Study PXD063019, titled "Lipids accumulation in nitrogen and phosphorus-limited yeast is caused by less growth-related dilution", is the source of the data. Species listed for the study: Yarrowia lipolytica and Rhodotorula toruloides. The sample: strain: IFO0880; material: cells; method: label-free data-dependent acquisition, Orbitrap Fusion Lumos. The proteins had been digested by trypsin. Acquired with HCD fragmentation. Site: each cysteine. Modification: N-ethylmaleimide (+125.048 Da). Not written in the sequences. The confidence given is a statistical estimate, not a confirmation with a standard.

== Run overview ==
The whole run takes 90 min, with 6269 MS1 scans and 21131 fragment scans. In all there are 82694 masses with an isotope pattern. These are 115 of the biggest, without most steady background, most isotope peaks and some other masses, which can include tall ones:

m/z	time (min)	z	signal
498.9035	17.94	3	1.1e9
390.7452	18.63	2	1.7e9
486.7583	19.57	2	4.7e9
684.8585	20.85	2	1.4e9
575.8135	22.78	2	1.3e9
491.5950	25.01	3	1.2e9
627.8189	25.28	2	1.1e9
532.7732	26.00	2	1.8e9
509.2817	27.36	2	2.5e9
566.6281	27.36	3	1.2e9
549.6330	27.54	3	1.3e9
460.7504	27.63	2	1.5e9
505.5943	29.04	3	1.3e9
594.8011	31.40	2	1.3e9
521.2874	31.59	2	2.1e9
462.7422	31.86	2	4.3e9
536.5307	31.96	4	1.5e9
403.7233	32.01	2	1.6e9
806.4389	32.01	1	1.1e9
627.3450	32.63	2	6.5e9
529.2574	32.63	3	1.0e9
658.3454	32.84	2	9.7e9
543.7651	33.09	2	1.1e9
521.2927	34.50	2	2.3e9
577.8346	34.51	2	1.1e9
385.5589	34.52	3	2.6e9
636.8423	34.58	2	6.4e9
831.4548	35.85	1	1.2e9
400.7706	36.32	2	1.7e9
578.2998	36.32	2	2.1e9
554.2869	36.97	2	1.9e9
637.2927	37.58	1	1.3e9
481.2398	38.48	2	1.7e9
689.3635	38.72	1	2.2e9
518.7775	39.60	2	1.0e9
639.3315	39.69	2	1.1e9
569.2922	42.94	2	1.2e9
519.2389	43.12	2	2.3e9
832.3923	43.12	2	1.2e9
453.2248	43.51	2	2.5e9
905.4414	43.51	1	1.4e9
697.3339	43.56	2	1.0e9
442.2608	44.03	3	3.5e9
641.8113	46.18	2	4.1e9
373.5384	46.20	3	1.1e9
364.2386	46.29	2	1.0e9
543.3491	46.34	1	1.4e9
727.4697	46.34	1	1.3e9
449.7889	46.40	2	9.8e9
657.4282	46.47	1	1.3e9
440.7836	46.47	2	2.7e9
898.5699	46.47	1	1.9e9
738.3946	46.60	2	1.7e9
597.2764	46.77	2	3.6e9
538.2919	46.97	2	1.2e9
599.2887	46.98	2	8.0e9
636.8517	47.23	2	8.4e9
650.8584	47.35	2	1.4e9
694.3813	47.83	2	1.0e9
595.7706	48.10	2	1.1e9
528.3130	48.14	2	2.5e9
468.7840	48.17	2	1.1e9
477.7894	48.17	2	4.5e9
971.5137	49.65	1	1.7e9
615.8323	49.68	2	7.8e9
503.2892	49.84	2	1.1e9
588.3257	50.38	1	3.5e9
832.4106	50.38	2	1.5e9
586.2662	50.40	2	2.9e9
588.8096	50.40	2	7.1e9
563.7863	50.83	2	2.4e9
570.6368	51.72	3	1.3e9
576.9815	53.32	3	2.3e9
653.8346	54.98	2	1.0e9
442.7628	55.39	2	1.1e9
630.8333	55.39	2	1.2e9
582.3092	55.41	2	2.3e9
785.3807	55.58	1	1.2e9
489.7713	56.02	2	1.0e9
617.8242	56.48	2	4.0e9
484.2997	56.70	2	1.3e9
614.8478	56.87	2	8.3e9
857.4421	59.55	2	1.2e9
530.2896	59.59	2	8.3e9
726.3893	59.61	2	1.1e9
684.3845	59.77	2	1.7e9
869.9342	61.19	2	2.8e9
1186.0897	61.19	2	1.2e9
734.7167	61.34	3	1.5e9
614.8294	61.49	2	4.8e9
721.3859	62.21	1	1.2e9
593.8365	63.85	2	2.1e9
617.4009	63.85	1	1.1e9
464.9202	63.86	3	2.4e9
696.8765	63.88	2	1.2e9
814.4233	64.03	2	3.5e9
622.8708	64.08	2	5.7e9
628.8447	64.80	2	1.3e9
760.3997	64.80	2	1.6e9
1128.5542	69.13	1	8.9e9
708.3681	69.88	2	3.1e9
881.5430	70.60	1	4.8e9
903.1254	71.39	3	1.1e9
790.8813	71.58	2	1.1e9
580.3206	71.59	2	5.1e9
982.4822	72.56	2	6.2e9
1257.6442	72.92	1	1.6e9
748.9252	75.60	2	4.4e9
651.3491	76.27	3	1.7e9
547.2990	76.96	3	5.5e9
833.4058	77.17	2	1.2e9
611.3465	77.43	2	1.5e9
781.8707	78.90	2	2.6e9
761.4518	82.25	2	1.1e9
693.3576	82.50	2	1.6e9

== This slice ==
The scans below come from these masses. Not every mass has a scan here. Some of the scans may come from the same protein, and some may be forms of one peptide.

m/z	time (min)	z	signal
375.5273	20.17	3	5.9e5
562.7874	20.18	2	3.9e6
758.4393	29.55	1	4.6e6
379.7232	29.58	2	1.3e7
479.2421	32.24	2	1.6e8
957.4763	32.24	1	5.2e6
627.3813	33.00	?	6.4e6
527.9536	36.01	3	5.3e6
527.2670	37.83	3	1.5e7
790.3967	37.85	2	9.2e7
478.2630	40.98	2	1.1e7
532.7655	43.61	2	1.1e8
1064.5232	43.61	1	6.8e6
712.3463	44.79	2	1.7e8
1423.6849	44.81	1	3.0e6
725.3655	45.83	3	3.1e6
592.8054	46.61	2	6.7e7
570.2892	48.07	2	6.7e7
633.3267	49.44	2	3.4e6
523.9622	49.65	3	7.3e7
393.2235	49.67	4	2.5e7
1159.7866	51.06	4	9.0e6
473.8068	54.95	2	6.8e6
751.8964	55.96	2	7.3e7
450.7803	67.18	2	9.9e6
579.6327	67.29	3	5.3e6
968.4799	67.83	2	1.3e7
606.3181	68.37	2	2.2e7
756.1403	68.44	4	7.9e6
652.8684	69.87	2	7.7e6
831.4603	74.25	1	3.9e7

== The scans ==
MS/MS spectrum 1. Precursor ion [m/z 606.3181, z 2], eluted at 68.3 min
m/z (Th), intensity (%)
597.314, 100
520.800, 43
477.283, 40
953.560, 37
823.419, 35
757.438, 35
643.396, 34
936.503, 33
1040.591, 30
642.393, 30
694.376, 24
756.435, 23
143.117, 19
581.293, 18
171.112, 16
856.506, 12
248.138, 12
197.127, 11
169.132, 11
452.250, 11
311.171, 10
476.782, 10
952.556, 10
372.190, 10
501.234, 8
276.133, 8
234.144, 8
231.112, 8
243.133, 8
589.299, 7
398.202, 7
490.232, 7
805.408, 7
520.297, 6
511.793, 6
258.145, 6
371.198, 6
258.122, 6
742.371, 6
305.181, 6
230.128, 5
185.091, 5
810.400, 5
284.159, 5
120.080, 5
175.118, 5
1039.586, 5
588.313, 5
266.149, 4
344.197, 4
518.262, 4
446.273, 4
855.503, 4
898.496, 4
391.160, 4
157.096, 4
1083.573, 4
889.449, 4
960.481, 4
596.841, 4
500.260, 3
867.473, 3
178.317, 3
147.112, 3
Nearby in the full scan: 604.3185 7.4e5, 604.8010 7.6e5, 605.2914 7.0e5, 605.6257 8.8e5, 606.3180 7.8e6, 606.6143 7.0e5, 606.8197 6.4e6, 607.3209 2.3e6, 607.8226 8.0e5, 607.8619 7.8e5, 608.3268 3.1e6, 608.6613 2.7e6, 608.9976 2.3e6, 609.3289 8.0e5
What each peak is: parent-H2O++ at 597.314 | y7 at 823.419 | y8 at 936.503 | y6 at 694.376 | y5 at 581.293 | a2 at 248.138 | y4 at 452.250 | b3-NH3 at 372.190 | b4-NH3 at 501.234 | b2 at 276.133 | y2 at 234.144 | y7-H2O at 805.408 | b2-H2O at 258.122 | b6-H2O at 742.371 | y3 at 305.181 | imm. F at 120.080 | b4 at 518.262 | y9 at 1083.573 | b7-H2O at 889.449 | b8-H2O at 960.481 | y1 at 147.112
First choice: QFIEIEFASK
Reliability: near certain

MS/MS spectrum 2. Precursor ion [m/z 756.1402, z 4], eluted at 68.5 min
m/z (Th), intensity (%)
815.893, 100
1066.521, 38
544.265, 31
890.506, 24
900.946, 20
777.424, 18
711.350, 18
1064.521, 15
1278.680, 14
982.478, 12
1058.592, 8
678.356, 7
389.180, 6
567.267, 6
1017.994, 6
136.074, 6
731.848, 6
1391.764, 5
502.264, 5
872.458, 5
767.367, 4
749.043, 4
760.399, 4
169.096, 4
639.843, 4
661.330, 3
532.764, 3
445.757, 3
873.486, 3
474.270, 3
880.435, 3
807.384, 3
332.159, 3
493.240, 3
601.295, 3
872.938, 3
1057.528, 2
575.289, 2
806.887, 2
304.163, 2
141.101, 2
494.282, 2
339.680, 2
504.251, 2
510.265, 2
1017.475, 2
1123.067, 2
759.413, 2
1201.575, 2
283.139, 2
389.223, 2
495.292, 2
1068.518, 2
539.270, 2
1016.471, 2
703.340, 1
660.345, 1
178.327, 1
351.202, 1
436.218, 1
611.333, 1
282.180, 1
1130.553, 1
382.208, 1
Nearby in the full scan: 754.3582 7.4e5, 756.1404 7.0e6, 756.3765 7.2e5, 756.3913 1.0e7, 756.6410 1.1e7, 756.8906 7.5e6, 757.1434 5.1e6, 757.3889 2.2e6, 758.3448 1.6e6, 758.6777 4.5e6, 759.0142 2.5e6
What each peak is: y17++ at 815.893 | y22++ at 1066.521 | y17+++ at 544.265 | b10 at 890.506 | y19++ at 900.946 | b9 at 777.424 | y22+++ at 711.350 | y11 at 1064.521 | b14 at 1278.680 | y20++ at 982.478 | b12 at 1058.592 | b8 at 678.356 | internal PAYG at 389.180 | internal PAGGFH at 567.267 | y21++ at 1017.994 | imm. Y at 136.074 | y15++ at 731.848 | b15 at 1391.764 | internal PAYGL at 502.264 | y16++ at 767.367 | y23+++ at 749.043 | b9-NH3 at 760.399 | internal PA at 169.096 | b8-NH3 at 661.330 | y11++ at 532.764 | b10-NH3 at 873.486 | y9 at 880.435 | y17-NH3++ at 807.384 | internal PAY at 332.159 | b6-NH3 at 493.240 | y12++ at 601.295 | y6 at 575.289 | y17-H2O++ at 806.887 | internal PA-CO at 141.101 | y5 at 504.251 | b6 at 510.265 | y23++ at 1123.067 | b9-H2O at 759.413 | y12 at 1201.575 | b3 at 283.139 | y14++ at 703.340 | b8-H2O at 660.345 | b5-NH3 at 436.218 | internal LPA at 282.180
First choice: QGPLGGPAVLPAYGLPAGGFHPSPAHAASNGR
Reliability: near certain

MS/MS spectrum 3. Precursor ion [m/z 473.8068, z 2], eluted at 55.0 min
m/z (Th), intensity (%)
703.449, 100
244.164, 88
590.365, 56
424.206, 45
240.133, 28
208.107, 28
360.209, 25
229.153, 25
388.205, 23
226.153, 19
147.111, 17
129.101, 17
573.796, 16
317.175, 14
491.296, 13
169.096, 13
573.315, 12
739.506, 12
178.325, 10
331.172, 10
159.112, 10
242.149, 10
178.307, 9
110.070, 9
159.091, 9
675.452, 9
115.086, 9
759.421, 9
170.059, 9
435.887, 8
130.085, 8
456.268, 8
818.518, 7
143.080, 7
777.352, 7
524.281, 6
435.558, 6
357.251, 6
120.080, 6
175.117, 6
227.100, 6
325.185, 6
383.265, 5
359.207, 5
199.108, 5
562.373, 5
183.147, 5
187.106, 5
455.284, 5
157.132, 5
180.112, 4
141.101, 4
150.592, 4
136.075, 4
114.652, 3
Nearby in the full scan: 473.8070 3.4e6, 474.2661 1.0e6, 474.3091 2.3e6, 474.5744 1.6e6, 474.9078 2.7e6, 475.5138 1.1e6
What each peak is: b6 at 703.449 | y2 at 244.164 | b5 at 590.365 | y2-H2O at 226.153 | y1 at 147.111 | y1-H2O at 129.101 | b4 at 491.296 | a6 at 675.452 | y1-NH3 at 130.085 | y7 at 818.518 | y3 at 357.251 | imm. F at 120.080 | a5 at 562.373
First choice: KKFSVLPK
Reliability: near certain

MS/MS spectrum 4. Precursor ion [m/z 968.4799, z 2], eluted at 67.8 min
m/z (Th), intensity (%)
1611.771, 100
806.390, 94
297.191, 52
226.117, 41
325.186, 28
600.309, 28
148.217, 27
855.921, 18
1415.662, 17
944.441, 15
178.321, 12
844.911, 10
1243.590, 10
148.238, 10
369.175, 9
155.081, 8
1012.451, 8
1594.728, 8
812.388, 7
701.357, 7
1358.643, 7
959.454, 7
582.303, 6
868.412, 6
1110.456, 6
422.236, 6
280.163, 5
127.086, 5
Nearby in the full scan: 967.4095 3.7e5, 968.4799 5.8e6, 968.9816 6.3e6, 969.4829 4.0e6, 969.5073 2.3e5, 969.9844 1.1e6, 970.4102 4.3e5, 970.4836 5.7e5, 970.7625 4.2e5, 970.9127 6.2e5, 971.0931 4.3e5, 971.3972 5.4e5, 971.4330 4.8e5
What each peak is: y15 at 1611.771 | y15++ at 806.390 | a4 at 297.191 | b3 at 226.117 | b4 at 325.186 | y6 at 600.309 | y16++ at 855.921 | y13 at 1415.662 | y9 at 944.441 | internal PVGD at 369.175 | b2 at 155.081 | y8-NH3 at 812.388 | y7 at 701.357 | b5 at 422.236 | a2 at 127.086
First choice: GPAVPVGDWLDQTPQGNGK
Reliability: near certain

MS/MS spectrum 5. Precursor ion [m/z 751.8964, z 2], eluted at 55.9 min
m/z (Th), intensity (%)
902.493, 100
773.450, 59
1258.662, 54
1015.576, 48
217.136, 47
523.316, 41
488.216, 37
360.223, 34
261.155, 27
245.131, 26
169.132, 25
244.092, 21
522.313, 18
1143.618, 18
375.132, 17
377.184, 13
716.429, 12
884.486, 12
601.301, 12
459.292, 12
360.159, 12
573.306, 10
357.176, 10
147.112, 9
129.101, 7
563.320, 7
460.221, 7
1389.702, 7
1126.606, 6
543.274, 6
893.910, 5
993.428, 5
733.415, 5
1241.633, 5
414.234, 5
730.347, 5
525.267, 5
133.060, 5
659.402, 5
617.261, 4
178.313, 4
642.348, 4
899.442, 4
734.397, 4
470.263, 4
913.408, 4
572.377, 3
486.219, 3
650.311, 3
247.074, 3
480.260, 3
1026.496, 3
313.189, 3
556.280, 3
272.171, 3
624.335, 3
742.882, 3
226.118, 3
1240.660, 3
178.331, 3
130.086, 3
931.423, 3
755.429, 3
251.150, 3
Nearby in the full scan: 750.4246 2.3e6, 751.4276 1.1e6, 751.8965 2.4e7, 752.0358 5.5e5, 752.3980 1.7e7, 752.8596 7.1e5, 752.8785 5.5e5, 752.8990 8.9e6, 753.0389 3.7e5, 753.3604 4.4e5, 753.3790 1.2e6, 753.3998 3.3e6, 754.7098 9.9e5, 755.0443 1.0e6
What each peak is: y9 at 902.493 | y8 at 773.450 | y12 at 1258.662 | y10 at 1015.576 | a2 at 217.136 | b4 at 488.216 | y3 at 360.223 | y2 at 261.155 | b2 at 245.131 | internal DQ at 244.092 | internal MDQ at 375.132 | y7 at 716.429 | y9-H2O at 884.486 | b5 at 601.301 | y4 at 459.292 | b3 at 360.159 | a5 at 573.306 | internal DQI at 357.176 | y1 at 147.112 | y1-H2O at 129.101 | y11-H2O++ at 563.320 | a4 at 460.221 | y13 at 1389.702 | y11-NH3 at 1126.606 | y12-NH3 at 1241.633 | b6 at 730.347 | y6 at 659.402 | b9-H2O at 913.408 | y5 at 572.377 | internal DQIE at 486.219 | internal MD at 247.074 | b10-H2O at 1026.496 | internal VVN at 313.189 | y12-H2O at 1240.660 | y1-NH3 at 130.086 | b9 at 931.423
First choice: IMDQIEGGSLVVNK
Reliability: near certain

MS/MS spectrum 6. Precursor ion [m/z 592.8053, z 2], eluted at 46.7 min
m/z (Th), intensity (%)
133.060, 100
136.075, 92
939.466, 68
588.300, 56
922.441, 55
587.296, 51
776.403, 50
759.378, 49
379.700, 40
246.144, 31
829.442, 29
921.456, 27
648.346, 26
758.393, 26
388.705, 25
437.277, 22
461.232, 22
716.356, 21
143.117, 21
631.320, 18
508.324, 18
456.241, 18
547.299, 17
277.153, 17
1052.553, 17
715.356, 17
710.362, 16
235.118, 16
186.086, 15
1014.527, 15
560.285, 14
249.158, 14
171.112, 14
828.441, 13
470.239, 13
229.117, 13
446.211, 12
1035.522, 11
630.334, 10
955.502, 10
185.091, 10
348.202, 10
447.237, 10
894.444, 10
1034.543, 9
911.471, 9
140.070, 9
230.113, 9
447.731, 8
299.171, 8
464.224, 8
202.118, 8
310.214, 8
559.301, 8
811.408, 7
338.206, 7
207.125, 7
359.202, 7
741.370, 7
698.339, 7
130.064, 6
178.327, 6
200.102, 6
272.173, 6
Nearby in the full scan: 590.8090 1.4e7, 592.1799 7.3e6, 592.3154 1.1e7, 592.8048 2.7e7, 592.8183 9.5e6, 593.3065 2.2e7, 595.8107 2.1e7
What each peak is: y1 at 133.060 | imm. Y at 136.075 | b8 at 939.466 | b8-NH3 at 922.441 | b7 at 776.403 | b7-NH3 at 759.378 | b7-H2O++ at 379.700 | y2 at 246.144 | b8-H2O at 921.456 | b6 at 648.346 | b7-H2O at 758.393 | b7++ at 388.705 | b8-H2O++ at 461.232 | b6-NH3 at 631.320 | internal PHLAQ at 547.299 | internal YL at 277.153 | b9 at 1052.553 | internal PHLAQY at 710.362 | internal PH at 235.118 | b5-NH3 at 560.285 | internal YL-CO at 249.158 | b8++ at 470.239 | y2-NH3 at 229.117 | b4-H2O at 446.211 | b9-NH3 at 1035.522 | b6-H2O at 630.334 | y8 at 955.502 | internal PHL at 348.202 | b9-H2O at 1034.543 | a8 at 911.471 | b2 at 230.113 | a3 at 299.171 | b4 at 464.224 | a2 at 202.118 | b5-H2O at 559.301 | internal PH-CO at 207.125 | internal AQ at 200.102
First choice: QTPHLAQYLN
Reliability: near certain

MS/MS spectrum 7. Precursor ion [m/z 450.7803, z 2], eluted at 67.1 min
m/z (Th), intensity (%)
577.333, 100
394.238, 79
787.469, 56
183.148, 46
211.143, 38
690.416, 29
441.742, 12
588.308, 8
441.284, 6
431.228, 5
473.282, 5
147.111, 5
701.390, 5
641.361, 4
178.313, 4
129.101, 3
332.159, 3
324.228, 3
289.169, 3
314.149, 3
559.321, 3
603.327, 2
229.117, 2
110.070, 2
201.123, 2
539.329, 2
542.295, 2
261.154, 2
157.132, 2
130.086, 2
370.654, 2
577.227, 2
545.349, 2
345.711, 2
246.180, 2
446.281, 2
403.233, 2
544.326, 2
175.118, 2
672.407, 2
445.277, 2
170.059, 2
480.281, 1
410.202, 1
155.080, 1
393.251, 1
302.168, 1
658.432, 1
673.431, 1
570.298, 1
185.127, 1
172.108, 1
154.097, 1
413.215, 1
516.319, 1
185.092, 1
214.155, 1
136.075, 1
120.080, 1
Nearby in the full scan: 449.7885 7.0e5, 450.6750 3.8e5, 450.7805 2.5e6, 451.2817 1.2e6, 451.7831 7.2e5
What each peak is: y5 at 577.333 | y7++ at 394.238 | y7 at 787.469 | a2 at 183.148 | b2 at 211.143 | y6 at 690.416 | internal PSFV at 431.228 | y1 at 147.111 | internal PLPSFV at 641.361 | y1-H2O at 129.101 | internal PSF at 332.159 | b3 at 324.228 | y5++ at 289.169 | internal PSF-H2O at 314.149 | y5-H2O at 559.321 | internal PLPSF at 542.295 | y1-NH3 at 130.086 | y6++ at 345.711 | y2 at 246.180 | y6-H2O at 672.407 | y4 at 480.281 | y3 at 393.251 | internal PS at 185.092 | imm. F at 120.080
First choice: IPLPSFVK
Reliability: near certain

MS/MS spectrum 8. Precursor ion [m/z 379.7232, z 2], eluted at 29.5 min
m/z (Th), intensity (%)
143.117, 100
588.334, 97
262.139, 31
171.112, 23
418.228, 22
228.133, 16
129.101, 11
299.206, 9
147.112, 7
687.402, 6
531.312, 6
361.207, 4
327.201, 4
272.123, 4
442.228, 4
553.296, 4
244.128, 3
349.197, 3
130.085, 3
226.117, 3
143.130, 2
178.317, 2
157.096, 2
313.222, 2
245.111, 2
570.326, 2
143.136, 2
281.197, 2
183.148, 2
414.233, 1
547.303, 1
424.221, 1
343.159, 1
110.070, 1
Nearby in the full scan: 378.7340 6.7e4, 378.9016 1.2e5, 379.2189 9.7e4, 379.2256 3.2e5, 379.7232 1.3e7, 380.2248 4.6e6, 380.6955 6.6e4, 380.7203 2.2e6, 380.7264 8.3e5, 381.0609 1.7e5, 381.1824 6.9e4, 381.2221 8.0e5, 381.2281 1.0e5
What each peak is: a2 at 143.117 | y6 at 588.334 | y2 at 262.139 | b2 at 171.112 | y4 at 418.228 | b3 at 228.133 | y1-H2O at 129.101 | y1 at 147.112 | y7 at 687.402 | y5 at 531.312 | y3 at 361.207 | internal VGLG at 327.201 | internal GVD at 272.123 | y2-H2O at 244.128 | y1-NH3 at 130.085 | internal VG at 157.096 | y2-NH3 at 245.111 | y6-H2O at 570.326
First choice: AVGLGVDK
Reliability: near certain

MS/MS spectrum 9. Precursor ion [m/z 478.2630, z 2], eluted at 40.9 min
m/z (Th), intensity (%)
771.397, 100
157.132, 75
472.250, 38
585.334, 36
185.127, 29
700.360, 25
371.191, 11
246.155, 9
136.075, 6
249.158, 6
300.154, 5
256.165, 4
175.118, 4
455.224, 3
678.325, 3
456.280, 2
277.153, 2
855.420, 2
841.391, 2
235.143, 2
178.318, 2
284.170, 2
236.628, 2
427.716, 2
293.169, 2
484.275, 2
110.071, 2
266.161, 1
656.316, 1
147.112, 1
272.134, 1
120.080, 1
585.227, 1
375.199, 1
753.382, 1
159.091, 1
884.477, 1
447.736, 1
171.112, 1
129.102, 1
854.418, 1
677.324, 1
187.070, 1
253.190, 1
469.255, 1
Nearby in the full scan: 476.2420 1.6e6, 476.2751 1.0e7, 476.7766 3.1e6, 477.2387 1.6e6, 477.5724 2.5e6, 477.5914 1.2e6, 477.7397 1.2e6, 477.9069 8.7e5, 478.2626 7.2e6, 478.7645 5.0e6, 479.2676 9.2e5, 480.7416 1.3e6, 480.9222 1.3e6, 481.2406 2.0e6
What each peak is: y7 at 771.397 | a2 at 157.132 | y4 at 472.250 | y5 at 585.334 | b2 at 185.127 | y6 at 700.360 | b4 at 371.191 | y2 at 246.155 | internal IAD at 300.154 | b3 at 256.165 | y1 at 175.118 | y4-NH3 at 455.224 | a5 at 456.280 | y4++ at 236.628 | y5++ at 293.169 | b5 at 484.275 | y3 at 375.199 | y7-H2O at 753.382 | y8 at 884.477 | internal AD at 187.070 | parent-H2O++ at 469.255
First choice: AIADLPEAR
Reliability: near certain

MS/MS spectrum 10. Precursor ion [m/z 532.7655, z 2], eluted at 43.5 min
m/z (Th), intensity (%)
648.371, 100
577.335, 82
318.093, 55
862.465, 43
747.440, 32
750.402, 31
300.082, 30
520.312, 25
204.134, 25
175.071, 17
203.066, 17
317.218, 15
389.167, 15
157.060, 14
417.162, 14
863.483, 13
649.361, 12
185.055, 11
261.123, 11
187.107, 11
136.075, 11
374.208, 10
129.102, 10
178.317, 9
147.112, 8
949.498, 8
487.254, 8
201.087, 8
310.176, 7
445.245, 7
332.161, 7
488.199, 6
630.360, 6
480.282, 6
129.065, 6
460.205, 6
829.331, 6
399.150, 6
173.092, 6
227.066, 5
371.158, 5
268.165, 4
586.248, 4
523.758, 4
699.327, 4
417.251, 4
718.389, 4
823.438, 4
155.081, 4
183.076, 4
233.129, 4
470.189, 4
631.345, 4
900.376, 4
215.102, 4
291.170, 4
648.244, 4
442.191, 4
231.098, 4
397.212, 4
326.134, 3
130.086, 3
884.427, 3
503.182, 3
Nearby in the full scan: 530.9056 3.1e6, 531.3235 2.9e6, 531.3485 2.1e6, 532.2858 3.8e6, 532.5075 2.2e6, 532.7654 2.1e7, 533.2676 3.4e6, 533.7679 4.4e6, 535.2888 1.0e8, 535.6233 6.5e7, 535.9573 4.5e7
What each peak is: y6 at 648.371 | y5 at 577.335 | b3 at 318.093 | y8 at 862.465 | y7 at 747.440 | b3-H2O at 300.082 | y2 at 204.134 | a2 at 175.071 | b2 at 203.066 | y3 at 317.218 | a4 at 389.167 | b4 at 417.162 | b2-H2O at 185.055 | internal PY at 261.123 | y2-NH3 at 187.107 | imm. Y at 136.075 | internal PYI at 374.208 | y1-H2O at 129.102 | y1 at 147.112 | y9 at 949.498 | internal APYI at 445.245 | internal APY at 332.161 | b5 at 488.199 | y4 at 480.282 | a5 at 460.205 | b4-H2O at 399.150 | internal VAP at 268.165 | parent-H2O++ at 523.758 | internal PY-CO at 233.129 | b5-H2O at 470.189 | y6-NH3 at 631.345 | internal DV at 215.102 | y1-NH3 at 130.086
First choice: N(+0.98)SDVAPYIGK
Reliability: near certain

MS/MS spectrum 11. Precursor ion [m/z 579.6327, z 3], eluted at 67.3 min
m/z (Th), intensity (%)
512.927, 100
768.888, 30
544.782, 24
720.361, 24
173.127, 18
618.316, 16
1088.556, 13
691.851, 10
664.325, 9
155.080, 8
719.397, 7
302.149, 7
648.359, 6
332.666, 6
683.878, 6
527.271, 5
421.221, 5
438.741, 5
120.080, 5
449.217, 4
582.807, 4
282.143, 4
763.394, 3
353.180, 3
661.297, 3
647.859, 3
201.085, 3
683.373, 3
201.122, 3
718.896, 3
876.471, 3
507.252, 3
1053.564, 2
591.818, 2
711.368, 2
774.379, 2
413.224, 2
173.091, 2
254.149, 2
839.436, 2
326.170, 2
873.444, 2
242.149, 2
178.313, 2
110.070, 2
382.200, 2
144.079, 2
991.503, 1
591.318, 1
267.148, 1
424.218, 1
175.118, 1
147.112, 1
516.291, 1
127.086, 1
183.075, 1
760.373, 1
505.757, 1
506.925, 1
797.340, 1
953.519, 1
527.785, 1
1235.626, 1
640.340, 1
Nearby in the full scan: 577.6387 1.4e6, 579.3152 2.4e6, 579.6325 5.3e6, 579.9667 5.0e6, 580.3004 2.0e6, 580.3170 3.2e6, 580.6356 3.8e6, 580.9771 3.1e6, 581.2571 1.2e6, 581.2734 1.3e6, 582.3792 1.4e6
What each peak is: y13+++ at 512.927 | y13++ at 768.888 | y9++ at 544.782 | y12++ at 720.361 | a2 at 173.127 | y10++ at 618.316 | y9 at 1088.556 | y11++ at 691.851 | y5 at 664.325 | internal PG at 155.080 | internal PGF at 302.149 | y5++ at 332.666 | y4 at 527.271 | y7++ at 438.741 | imm. F at 120.080 | internal PGFF at 449.217 | y6 at 763.394 | internal PGFFPD at 661.297 | b2 at 201.122 | y7 at 876.471 | y3 at 413.224 | internal PDL at 326.170 | imm. H at 110.070 | y6++ at 382.200 | y8 at 991.503 | y1 at 175.118 | internal PG-CO at 127.086 | y13-NH3++ at 760.373 | y10 at 1235.626
First choice: SLPGFFPDLVHNHTR
Reliability: near certain

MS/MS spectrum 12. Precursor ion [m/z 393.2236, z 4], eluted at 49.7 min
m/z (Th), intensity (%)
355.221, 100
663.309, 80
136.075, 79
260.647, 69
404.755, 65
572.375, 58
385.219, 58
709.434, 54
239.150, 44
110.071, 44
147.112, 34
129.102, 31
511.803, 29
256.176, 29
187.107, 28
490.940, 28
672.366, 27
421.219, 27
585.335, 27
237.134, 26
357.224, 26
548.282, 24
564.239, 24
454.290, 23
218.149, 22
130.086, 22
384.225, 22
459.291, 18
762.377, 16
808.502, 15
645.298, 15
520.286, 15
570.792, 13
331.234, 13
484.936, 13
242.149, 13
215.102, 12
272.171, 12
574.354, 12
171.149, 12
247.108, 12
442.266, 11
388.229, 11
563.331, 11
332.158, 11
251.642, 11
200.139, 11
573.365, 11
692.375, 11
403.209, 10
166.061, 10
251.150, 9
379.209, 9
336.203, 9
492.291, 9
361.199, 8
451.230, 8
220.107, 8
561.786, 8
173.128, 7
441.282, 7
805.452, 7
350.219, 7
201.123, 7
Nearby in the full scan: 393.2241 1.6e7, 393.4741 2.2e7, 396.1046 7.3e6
What each peak is: y6++ at 355.221 | b5 at 663.309 | imm. Y at 136.075 | y7++ at 404.755 | y5 at 572.375 | b3 at 385.219 | y6 at 709.434 | b2-NH3 at 239.150 | imm. H at 110.071 | y1 at 147.112 | y1-H2O at 129.102 | y9++ at 511.803 | b2 at 256.176 | internal DV-CO at 187.107 | y12+++ at 490.940 | internal VH at 237.134 | a3 at 357.224 | b4 at 548.282 | internal REYD at 564.239 | y8++ at 454.290 | y2 at 218.149 | y1-NH3 at 130.086 | y4 at 459.291 | b6 at 762.377 | y7 at 808.502 | b5-H2O at 645.298 | a4 at 520.286 | y3 at 331.234 | internal LQ at 242.149 | internal DV at 215.102 | y4-NH3 at 442.266 | b5++ at 332.158 | y2-H2O at 200.139 | internal HL at 251.150 | internal HLQ at 379.209 | internal VVH at 336.203 | internal HLQL at 492.291 | internal DVVH at 451.230 | y4-H2O at 441.282 | internal VHL at 350.219 | y2-NH3 at 201.123
First choice: VREYDVVHLQLAK
Reliability: near certain

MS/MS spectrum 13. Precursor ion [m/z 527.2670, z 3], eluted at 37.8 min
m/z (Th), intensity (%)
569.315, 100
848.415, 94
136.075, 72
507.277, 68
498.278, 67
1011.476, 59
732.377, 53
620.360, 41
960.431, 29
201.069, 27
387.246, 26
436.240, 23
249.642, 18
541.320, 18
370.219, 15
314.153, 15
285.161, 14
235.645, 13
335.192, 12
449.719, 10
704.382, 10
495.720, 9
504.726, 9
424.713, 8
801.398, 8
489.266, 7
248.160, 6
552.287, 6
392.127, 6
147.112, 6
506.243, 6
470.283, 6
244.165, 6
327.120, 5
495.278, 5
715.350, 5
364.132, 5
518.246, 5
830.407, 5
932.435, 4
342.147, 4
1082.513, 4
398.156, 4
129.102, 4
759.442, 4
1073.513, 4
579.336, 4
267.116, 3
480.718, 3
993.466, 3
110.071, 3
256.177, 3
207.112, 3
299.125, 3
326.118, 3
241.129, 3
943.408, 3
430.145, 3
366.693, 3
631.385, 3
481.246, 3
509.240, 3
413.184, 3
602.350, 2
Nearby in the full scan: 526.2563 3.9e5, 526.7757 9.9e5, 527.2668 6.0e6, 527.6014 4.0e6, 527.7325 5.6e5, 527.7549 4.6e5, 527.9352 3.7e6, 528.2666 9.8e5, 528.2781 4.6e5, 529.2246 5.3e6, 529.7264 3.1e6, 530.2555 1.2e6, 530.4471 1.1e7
What each peak is: b5 at 569.315 | y7 at 848.415 | imm. Y at 136.075 | y5 at 507.277 | b4 at 498.278 | y8 at 1011.476 | b6 at 732.377 | y6 at 620.360 | b7 at 960.431 | y4 at 436.240 | b4++ at 249.642 | a5 at 541.320 | b3 at 370.219 | internal CI-CO at 314.153 | b5++ at 285.161 | y3 at 335.192 | a6 at 704.382 | y7++ at 424.713 | y5-H2O at 489.266 | y2 at 248.160 | b5-NH3 at 552.287 | internal YC at 392.127 | y1 at 147.112 | y8++ at 506.243 | a4 at 470.283 | b6-NH3 at 715.350 | internal YC-CO at 364.132 | y7-H2O at 830.407 | a7 at 932.435 | internal CI at 342.147 | y9 at 1082.513 | y1-H2O at 129.102 | b8 at 1073.513 | b7++ at 480.718 | y8-H2O at 993.466 | b2 at 256.177 | b4-NH3++ at 241.129 | b7-NH3 at 943.408 | b6++ at 366.693 | b4-NH3 at 481.246 | internal CIA at 413.184 | y6-H2O at 602.350
First choice: RVNQAYCIATSTK
Reliability: near certain

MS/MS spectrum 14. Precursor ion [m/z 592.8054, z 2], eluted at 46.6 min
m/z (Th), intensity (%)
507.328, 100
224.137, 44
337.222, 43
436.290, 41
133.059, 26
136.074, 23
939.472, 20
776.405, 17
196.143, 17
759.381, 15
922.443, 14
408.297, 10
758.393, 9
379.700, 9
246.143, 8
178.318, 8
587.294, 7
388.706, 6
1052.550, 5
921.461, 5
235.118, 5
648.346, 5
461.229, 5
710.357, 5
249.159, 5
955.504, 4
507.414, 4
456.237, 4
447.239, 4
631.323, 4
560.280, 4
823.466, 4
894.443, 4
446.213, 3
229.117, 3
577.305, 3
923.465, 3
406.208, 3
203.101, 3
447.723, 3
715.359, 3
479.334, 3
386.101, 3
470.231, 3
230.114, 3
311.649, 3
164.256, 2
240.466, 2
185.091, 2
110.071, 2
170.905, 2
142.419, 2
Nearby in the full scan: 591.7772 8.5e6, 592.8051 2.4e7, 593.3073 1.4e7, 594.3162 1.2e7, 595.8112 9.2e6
The same precursor as scan 6 and at about the same time. Recurring here: that scan's b7, b7++, b8, b8++, b9, y1, y2 and y8.
What each peak is: y1 at 133.059 | imm. Y at 136.074 | b8 at 939.472 | b7 at 776.405 | b7-NH3 at 759.381 | b8-NH3 at 922.443 | b7-H2O at 758.393 | b7-H2O++ at 379.700 | y2 at 246.143 | b7++ at 388.706 | b9 at 1052.550 | b8-H2O at 921.461 | b6 at 648.346 | b8-H2O++ at 461.229 | internal PHLAQY at 710.357 | y8 at 955.504 | b6-NH3 at 631.323 | b5-NH3 at 560.280 | b4-H2O at 446.213 | y2-NH3 at 229.117 | b5 at 577.305 | b8++ at 470.231 | b2 at 230.114 | imm. H at 110.071
First choice: QTPHLAQYLN
Reliability: near certain

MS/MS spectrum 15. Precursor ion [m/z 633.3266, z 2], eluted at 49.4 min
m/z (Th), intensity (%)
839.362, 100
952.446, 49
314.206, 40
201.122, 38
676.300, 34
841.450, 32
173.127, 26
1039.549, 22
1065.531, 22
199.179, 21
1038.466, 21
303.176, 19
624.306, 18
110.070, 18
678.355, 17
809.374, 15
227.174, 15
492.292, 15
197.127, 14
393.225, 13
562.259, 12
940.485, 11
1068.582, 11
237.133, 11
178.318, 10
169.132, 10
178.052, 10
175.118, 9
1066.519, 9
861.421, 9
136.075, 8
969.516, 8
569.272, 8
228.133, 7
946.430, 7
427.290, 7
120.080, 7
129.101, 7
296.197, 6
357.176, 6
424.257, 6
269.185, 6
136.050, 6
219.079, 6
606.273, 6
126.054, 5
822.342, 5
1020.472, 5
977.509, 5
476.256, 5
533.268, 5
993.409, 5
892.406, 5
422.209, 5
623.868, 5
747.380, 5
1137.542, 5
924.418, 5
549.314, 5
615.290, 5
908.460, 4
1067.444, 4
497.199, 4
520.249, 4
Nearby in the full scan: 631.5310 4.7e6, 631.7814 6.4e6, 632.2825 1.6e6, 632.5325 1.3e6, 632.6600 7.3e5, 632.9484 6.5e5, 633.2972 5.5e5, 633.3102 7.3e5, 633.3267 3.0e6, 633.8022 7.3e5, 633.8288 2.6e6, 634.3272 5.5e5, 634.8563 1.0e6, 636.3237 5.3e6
What each peak is: y7 at 839.362 | y8 at 952.446 | b3 at 314.206 | b2 at 201.122 | y6 at 676.300 | a2 at 173.127 | y9 at 1065.531 | internal LL-CO at 199.179 | y2 at 303.176 | internal LL at 227.174 | y5 at 562.259 | y1 at 175.118 | imm. Y at 136.075 | b4 at 427.290 | b3-H2O at 296.197 | y7-NH3 at 822.342 | y9++ at 533.268
First choice: SLLLYNSGDQR
Reliability: near certain

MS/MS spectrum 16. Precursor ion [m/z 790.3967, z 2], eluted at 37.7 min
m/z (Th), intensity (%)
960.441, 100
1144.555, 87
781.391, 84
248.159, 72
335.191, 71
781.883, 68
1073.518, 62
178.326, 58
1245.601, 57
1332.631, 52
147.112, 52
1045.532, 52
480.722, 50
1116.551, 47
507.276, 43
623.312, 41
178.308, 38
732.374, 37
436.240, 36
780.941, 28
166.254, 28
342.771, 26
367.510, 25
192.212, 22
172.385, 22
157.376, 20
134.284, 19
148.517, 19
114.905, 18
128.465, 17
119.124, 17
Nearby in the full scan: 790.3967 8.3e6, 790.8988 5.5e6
The same neutral mass as scan 13, at another charge and at about the same time. Recurring here: scan 13's b7, b7++, b8, y1, y2, y3, y4 and y5.
What each peak is: b7 at 960.441 | b9 at 1144.555 | parent-H2O++ at 781.391 | y2 at 248.159 | y3 at 335.191 | parent-NH3++ at 781.883 | b8 at 1073.518 | b10 at 1245.601 | b11 at 1332.631 | y1 at 147.112 | b7++ at 480.722 | y5 at 507.276 | b10++ at 623.312 | b6 at 732.374 | y4 at 436.240
First choice: RVNQAYCIATSTK
Reliability: near certain

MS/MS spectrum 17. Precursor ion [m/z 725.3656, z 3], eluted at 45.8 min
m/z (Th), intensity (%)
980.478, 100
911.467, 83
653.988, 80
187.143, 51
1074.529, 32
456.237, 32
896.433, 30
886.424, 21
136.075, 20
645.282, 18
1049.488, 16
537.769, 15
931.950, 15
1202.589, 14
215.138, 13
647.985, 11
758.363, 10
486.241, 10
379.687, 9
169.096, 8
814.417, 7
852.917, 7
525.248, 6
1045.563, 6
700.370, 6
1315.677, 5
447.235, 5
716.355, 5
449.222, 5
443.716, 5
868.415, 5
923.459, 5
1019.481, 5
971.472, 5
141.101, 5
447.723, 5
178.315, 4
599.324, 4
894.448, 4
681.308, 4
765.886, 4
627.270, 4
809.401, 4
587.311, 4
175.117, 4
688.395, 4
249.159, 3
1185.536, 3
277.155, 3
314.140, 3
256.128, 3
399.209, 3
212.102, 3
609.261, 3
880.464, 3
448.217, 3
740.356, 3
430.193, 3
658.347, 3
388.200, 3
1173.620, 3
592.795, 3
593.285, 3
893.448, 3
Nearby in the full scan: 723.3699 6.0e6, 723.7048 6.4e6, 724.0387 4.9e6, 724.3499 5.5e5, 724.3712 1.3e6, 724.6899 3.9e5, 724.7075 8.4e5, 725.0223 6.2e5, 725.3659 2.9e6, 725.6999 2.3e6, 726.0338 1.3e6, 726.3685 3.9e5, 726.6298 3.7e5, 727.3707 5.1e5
What each peak is: y18++ at 980.478 | y8 at 911.467 | y18+++ at 653.988 | a2 at 187.143 | y9 at 1074.529 | y8++ at 456.237 | y16++ at 896.433 | imm. Y at 136.075 | y9++ at 537.769 | y17++ at 931.950 | y10 at 1202.589 | b2 at 215.138 | y4 at 486.241 | internal PA at 169.096 | y7 at 814.417 | y15++ at 852.917 | y6 at 700.370 | y11 at 1315.677 | y8-H2O++ at 447.235 | y18-H2O++ at 971.472 | internal PA-CO at 141.101 | y8-NH3++ at 447.723 | y5 at 599.324 | y8-NH3 at 894.448 | y13++ at 765.886 | y14++ at 809.401 | y1 at 175.117 | internal PAS at 256.128 | y3 at 399.209 | internal PN at 212.102 | internal PASSS at 430.193 | y11++ at 658.347 | y10-H2O++ at 592.795 | y10-NH3++ at 593.285 | y8-H2O at 893.448
First choice: TLPASSSSQLQYPNTLSSHR
Reliability: near certain

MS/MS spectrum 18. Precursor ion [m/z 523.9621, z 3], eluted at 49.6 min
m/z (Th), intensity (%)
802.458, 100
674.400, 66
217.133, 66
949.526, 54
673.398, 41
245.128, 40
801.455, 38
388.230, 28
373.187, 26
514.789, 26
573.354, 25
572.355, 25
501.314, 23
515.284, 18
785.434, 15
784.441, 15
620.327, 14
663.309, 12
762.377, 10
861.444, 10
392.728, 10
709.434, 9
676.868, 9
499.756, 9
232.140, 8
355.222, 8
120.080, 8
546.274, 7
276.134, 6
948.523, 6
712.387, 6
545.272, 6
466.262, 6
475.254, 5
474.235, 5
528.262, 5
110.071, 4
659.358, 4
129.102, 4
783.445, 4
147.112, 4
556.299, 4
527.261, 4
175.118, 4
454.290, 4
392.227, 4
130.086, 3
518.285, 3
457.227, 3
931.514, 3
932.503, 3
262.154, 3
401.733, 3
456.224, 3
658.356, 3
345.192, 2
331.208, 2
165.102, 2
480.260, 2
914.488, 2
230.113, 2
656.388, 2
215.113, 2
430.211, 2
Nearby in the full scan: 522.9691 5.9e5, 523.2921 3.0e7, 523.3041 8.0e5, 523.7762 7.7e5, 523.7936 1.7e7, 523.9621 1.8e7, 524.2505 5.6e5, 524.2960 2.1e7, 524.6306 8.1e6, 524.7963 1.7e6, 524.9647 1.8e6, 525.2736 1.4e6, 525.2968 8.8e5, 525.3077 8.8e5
The same neutral mass as scan 12, in a different charge state and at about the same time. Shared peaks include that scan's b5, b6, y1, y6, y6++ and y8++.
What each peak is: b10++ at 620.327 | b5 at 663.309 | b6 at 762.377 | b7 at 861.444 | y6 at 709.434 | b11++ at 676.868 | b8++ at 499.756 | y6++ at 355.222 | b2-NH3++ at 120.080 | b12++ at 712.387 | imm. H at 110.071 | y1-H2O at 129.102 | y1 at 147.112 | b9++ at 556.299 | y8++ at 454.290 | y1-NH3 at 130.086 | parent-NH3+++ at 518.285
First choice: VREYDVVHLQLAK
Reliability: near certain

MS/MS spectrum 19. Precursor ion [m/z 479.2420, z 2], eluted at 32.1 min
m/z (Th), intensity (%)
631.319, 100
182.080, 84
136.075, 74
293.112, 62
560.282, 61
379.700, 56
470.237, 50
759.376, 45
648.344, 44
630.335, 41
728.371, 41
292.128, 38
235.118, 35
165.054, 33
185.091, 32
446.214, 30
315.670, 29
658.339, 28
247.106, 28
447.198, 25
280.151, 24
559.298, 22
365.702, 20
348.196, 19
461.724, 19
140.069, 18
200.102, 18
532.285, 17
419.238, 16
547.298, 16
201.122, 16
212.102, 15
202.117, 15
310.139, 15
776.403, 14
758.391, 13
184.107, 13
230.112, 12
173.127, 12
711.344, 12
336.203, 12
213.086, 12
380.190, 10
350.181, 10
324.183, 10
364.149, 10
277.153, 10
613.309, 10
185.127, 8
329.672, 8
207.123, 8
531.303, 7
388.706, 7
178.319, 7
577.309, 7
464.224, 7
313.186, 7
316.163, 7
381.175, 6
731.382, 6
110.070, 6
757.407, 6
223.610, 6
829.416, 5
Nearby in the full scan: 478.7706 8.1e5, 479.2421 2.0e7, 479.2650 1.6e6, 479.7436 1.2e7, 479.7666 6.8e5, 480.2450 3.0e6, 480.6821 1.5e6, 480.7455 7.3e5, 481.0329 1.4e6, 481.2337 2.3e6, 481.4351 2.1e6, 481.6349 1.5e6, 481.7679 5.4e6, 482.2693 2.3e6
Compared with scan 6, this peptide measures about 227.13 Da lighter. The peaks in common include scan 6's b2, b4, b6, b7 and b7++. Moved by the same mass: that scan's y8 to 728.371 (y6 here).
What each peak is: y5 at 631.319 | y1 at 182.080 | imm. Y at 136.075 | y2-NH3 at 293.112 | b5-NH3 at 560.282 | b7-H2O++ at 379.700 | parent-H2O++ at 470.237 | b7-NH3 at 759.376 | b6 at 648.344 | b6-H2O at 630.335 | y6 at 728.371 | y2-H2O at 292.128 | internal PH at 235.118 | b4-H2O at 446.214 | b6-H2O++ at 315.670 | b4-NH3 at 447.198 | b5-H2O++ at 280.151 | b5-H2O at 559.298 | internal AQ at 200.102 | internal PHLA at 419.238 | internal PHLAQ at 547.298 | b2-H2O at 212.102 | a2 at 202.117 | y2 at 310.139 | b7 at 776.403 | b7-H2O at 758.391 | b2 at 230.112 | y6-NH3 at 711.344 | b2-NH3 at 213.086 | b7-NH3++ at 380.190 | y3-NH3 at 364.149 | internal LA at 185.127 | internal PH-CO at 207.123 | b7++ at 388.706 | b5 at 577.309 | b4 at 464.224 | internal LAQ at 313.186 | y5++ at 316.163 | y3 at 381.175 | imm. H at 110.070 | b4-H2O++ at 223.610 | y7 at 829.416
First choice: QTPHLAQY
Reliability: near certain

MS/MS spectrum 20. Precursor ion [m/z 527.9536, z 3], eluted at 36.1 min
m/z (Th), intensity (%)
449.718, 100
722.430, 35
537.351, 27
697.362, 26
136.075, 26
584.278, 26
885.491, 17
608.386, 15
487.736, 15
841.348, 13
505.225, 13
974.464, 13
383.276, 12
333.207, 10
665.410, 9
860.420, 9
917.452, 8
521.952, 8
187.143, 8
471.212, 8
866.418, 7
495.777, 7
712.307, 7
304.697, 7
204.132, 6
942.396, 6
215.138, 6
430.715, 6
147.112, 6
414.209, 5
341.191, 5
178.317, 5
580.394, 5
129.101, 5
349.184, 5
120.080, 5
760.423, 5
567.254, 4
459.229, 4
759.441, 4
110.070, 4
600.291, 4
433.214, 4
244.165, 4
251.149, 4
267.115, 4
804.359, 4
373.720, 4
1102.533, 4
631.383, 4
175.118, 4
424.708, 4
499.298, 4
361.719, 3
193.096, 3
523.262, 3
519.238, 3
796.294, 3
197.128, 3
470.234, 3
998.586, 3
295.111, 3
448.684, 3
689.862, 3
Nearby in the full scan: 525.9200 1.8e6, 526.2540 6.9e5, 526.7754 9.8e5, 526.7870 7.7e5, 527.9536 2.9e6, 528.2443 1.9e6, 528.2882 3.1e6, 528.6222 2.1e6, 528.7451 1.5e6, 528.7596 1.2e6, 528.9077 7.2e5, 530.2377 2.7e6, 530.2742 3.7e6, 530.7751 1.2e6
What each peak is: b8 at 722.430 | b5 at 537.351 | y6 at 697.362 | imm. Y at 136.075 | y5 at 584.278 | b9 at 885.491 | b6 at 608.386 | y9++ at 487.736 | y9 at 974.464 | b3 at 383.276 | b7++ at 333.207 | b7 at 665.410 | y7 at 860.420 | y8 at 917.452 | parent-H2O+++ at 521.952 | b6++ at 304.697 | y2 at 204.132 | y7++ at 430.715 | y1 at 147.112 | y3 at 341.191 | a6 at 580.394 | y1-H2O at 129.101 | y6++ at 349.184 | y5-NH3 at 567.254 | y8++ at 459.229 | imm. H at 110.070 | y12++ at 600.291 | y11 at 1102.533 | b8++ at 361.719 | y10++ at 523.262 | y4 at 470.234 | b10 at 998.586 | b13++ at 689.862
First choice: RILPGAGGYLNEHGK
Reliability: near certain

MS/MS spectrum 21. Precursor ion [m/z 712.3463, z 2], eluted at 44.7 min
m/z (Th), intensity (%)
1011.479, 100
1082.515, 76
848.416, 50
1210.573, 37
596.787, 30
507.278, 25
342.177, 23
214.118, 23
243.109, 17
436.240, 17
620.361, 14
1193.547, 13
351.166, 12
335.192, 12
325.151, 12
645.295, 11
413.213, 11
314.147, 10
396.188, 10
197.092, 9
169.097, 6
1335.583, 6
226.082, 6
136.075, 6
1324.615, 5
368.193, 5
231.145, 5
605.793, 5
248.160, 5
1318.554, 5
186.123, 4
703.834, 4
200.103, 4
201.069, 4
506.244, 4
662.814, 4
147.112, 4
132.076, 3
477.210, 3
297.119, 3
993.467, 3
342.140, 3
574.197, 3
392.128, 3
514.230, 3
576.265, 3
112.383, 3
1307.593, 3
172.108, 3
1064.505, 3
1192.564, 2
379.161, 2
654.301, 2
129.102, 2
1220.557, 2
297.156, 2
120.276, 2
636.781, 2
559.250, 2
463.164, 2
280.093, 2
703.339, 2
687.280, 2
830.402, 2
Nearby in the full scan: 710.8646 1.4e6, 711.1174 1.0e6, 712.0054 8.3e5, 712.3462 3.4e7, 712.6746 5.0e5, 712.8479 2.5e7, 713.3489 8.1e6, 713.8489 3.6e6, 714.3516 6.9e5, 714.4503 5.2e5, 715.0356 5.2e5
Against scan 16, this peptide measures about 156.10 Da lighter. Recurring here: scan 16's y1, y2, y3, y4 and y5.
What each peak is: y8 at 1011.479 | y9 at 1082.515 | y7 at 848.416 | y10 at 1210.573 | y10-H2O++ at 596.787 | y5 at 507.278 | b3 at 342.177 | b2 at 214.118 | internal NQ at 243.109 | y4 at 436.240 | y6 at 620.361 | y10-NH3 at 1193.547 | y3 at 335.192 | b3-NH3 at 325.151 | b4 at 413.213 | internal NQA at 314.147 | b4-NH3 at 396.188 | b2-NH3 at 197.092 | imm. Y at 136.075 | y11 at 1324.615 | y10++ at 605.793 | y2 at 248.160 | a2 at 186.123 | parent-NH3++ at 703.834 | internal QA at 200.103 | y8++ at 506.244 | y11++ at 662.814 | y1 at 147.112 | internal NQAY at 477.210 | y8-H2O at 993.467 | internal YC at 392.128 | internal CIAT at 514.230 | y11-NH3 at 1307.593 | internal QA-CO at 172.108 | y9-H2O at 1064.505 | y10-H2O at 1192.564 | y11-NH3++ at 654.301 | y1-H2O at 129.102 | b5-NH3 at 559.250 | internal AYC at 463.164 | parent-H2O++ at 703.339 | y7-H2O at 830.402
First choice: VNQAYCIATSTK
Reliability: near certain

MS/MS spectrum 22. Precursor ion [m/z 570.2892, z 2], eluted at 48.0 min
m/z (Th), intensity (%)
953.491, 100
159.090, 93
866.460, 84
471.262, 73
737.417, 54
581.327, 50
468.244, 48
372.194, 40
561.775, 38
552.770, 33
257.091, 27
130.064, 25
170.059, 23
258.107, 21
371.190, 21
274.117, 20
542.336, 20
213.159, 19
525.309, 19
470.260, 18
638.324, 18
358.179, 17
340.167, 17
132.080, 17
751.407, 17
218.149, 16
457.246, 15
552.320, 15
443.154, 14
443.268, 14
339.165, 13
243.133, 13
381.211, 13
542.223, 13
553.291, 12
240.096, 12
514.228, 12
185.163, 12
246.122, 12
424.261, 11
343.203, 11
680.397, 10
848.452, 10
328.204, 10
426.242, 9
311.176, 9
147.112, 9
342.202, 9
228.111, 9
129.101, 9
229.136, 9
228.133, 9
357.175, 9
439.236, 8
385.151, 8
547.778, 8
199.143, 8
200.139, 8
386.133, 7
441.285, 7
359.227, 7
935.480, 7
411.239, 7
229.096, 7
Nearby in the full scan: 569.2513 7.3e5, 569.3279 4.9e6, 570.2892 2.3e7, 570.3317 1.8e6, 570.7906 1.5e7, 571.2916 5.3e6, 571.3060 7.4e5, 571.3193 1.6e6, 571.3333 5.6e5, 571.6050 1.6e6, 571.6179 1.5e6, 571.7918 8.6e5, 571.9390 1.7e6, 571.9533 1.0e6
What each peak is: y9 at 953.491 | imm. W at 159.090 | y8 at 866.460 | y7 at 737.417 | y5 at 581.327 | y4 at 468.244 | parent-NH3++ at 561.775 | b2 at 274.117 | internal VI at 213.159 | y2 at 218.149 | y3 at 381.211 | internal VI-CO at 185.163 | a2 at 246.122 | y6 at 680.397 | y8-H2O at 848.452 | y1 at 147.112 | y1-H2O at 129.101 | b3-H2O at 385.151 | y2-H2O at 200.139 | y9-H2O at 935.480
First choice: WSEGVISYAK
Reliability: near certain

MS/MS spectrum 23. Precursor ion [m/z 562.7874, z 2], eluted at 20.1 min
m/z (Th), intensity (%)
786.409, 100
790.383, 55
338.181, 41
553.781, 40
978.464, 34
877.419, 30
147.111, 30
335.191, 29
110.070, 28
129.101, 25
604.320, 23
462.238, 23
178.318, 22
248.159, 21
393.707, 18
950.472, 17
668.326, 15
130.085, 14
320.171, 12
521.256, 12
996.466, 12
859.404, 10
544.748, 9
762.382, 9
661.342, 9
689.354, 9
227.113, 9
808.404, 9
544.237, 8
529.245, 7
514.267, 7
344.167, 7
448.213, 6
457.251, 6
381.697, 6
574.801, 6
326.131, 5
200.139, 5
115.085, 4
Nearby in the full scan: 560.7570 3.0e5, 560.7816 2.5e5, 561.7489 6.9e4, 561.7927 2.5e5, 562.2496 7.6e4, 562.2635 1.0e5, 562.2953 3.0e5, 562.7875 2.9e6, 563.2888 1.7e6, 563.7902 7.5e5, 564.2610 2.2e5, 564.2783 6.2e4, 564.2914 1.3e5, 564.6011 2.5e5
What each peak is: b7 at 790.383 | parent-H2O++ at 553.781 | b9 at 978.464 | b8 at 877.419 | y1 at 147.111 | y3 at 335.191 | y1-H2O at 129.101 | b5 at 604.320 | y2 at 248.159 | a9 at 950.472 | y6 at 668.326 | y1-NH3 at 130.085 | y5 at 521.256 | b8-H2O at 859.404 | b6 at 661.342 | b2-NH3 at 227.113 | b4 at 457.251
First choice: SRNVFGESTK
Reliability: near certain

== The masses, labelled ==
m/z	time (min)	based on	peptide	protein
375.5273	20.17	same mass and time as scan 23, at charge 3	SRNVFGESTK	5'-3' exoribonuclease 1 (A0A2T0AIM4)
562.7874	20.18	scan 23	SRNVFGESTK	5'-3' exoribonuclease 1 (A0A2T0AIM4)
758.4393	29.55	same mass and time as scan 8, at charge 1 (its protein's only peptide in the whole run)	AVGLGVDK	FGENESH: predicted gene_1.802 protein (A0A0K3CCP7) (rests on one peptide)
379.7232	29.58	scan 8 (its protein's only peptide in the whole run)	AVGLGVDK	FGENESH: predicted gene_1.802 protein (A0A0K3CCP7) (rests on one peptide)
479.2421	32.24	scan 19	QTPHLAQY	RHTO0S22e02014g1_1 (A0A061BGF8)
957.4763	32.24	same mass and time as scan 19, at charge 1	QTPHLAQY	RHTO0S22e02014g1_1 (A0A061BGF8)
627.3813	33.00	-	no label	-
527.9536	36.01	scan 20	RILPGAGGYLNEHGK	5'-3' exoribonuclease 1 (A0A2T0AIM4)
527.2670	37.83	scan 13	RVNQAYCIATSTK	RHTO0S22e02014g1_1 (A0A061BGF8)
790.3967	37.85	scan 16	RVNQAYCIATSTK	RHTO0S22e02014g1_1 (A0A061BGF8)
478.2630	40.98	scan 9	AIADLPEAR	BY PROTMAP: gi|472583004|gb|EMS20666.1| Hyaluronan/mRNA-binding protein [Rhodosporidium toruloides NP11] gi|647396661|emb|CDR39100.1| RHTO0S04e01288g1_1 [Rhodosporidium toruloides] (A0A0K3CKW4)
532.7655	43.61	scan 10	N(+0.98)SDVAPYIGK	RHTO0S22e02014g1_1 (A0A061BGF8)
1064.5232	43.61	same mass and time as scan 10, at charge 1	N(+0.98)SDVAPYIGK	RHTO0S22e02014g1_1 (A0A061BGF8)
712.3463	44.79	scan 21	VNQAYCIATSTK	RHTO0S22e02014g1_1 (A0A061BGF8)
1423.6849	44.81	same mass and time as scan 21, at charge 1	VNQAYCIATSTK	RHTO0S22e02014g1_1 (A0A061BGF8)
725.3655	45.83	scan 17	TLPASSSSQLQYPNTLSSHR	5'-3' exoribonuclease 1 (A0A2T0AIM4)
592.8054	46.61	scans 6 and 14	QTPHLAQYLN	RHTO0S22e02014g1_1 (A0A061BGF8)
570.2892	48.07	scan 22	WSEGVISYAK	Maintenance of telomere capping protein 1 (A0A0K3CFL7)
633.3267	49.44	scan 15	SLLLYNSGDQR	5'-3' exoribonuclease 1 (A0A2T0AIM4)
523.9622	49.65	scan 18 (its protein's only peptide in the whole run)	VREYDVVHLQLAK	Co-chaperone (A0A2T0AAC5) (rests on one peptide)
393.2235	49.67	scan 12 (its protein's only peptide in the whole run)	VREYDVVHLQLAK	Co-chaperone (A0A2T0AAC5) (rests on one peptide)
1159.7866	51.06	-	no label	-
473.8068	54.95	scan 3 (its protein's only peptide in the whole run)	KKFSVLPK	PAS domain-containing protein (A0A1D8N5J8) (rests on one peptide)
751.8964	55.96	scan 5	IMDQIEGGSLVVNK	Maintenance of telomere capping protein 1 (A0A0K3CFL7)
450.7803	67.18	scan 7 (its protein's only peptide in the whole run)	IPLPSFVK	[histone H3]-trimethyl-L-lysine(9) demethylase (A0A0K3CCW9) (rests on one peptide)
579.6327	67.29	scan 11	SLPGFFPDLVHNHTR	5'-3' exoribonuclease 1 (A0A2T0AIM4)
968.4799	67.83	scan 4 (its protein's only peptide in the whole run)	GPAVPVGDWLDQTPQGNGK	Purple acid phosphatase (A0A2T0A2G4) (rests on one peptide)
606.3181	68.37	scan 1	QFIEIEFASK	BY PROTMAP: gi|472583004|gb|EMS20666.1| Hyaluronan/mRNA-binding protein [Rhodosporidium toruloides NP11] gi|647396661|emb|CDR39100.1| RHTO0S04e01288g1_1 [Rhodosporidium toruloides] (A0A0K3CKW4)
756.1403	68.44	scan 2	QGPLGGPAVLPAYGLPAGGFHPSPAHAASNGR	5'-3' exoribonuclease 1 (A0A2T0AIM4)
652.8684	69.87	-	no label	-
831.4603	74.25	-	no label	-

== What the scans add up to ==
- Scans 1 and 9: 2 peptides of BY PROTMAP: gi|472583004|gb|EMS20666.1| Hyaluronan/mRNA-binding protein [Rhodosporidium toruloides NP11] gi|647396661|emb|CDR39100.1| RHTO0S04e01288g1_1 [Rhodosporidium toruloides] (FGENESH: predicted gene_9.307, A0A0K3CKW4). These scans cover residues 203-211 and 256-265 of its 326 residues.
- Scans 2, 11, 15, 17, 20 and 23: 6 peptides of 5'-3' exoribonuclease 1 (AAT19DRAFT_8917, A0A2T0AIM4). These scans cover residues 282-296, 374-393, 708-717, 731-745, 1036-1046 and 1291-1322 of its 1489 residues.
- Scans 5 and 22: 2 peptides of Maintenance of telomere capping protein 1 (FGENESH: predicted gene_8.230, A0A0K3CFL7). These scans cover residues 282-291 and 352-365 of its 572 residues.
- Scans 6, 10, 13, 14, 16, 19 and 21: 5 peptides of RHTO0S22e02014g1_1 (RHTO0S_22e02014g, A0A061BGF8). These scans cover residues 4-13, 116-128 and 191-200 of its 216 residues.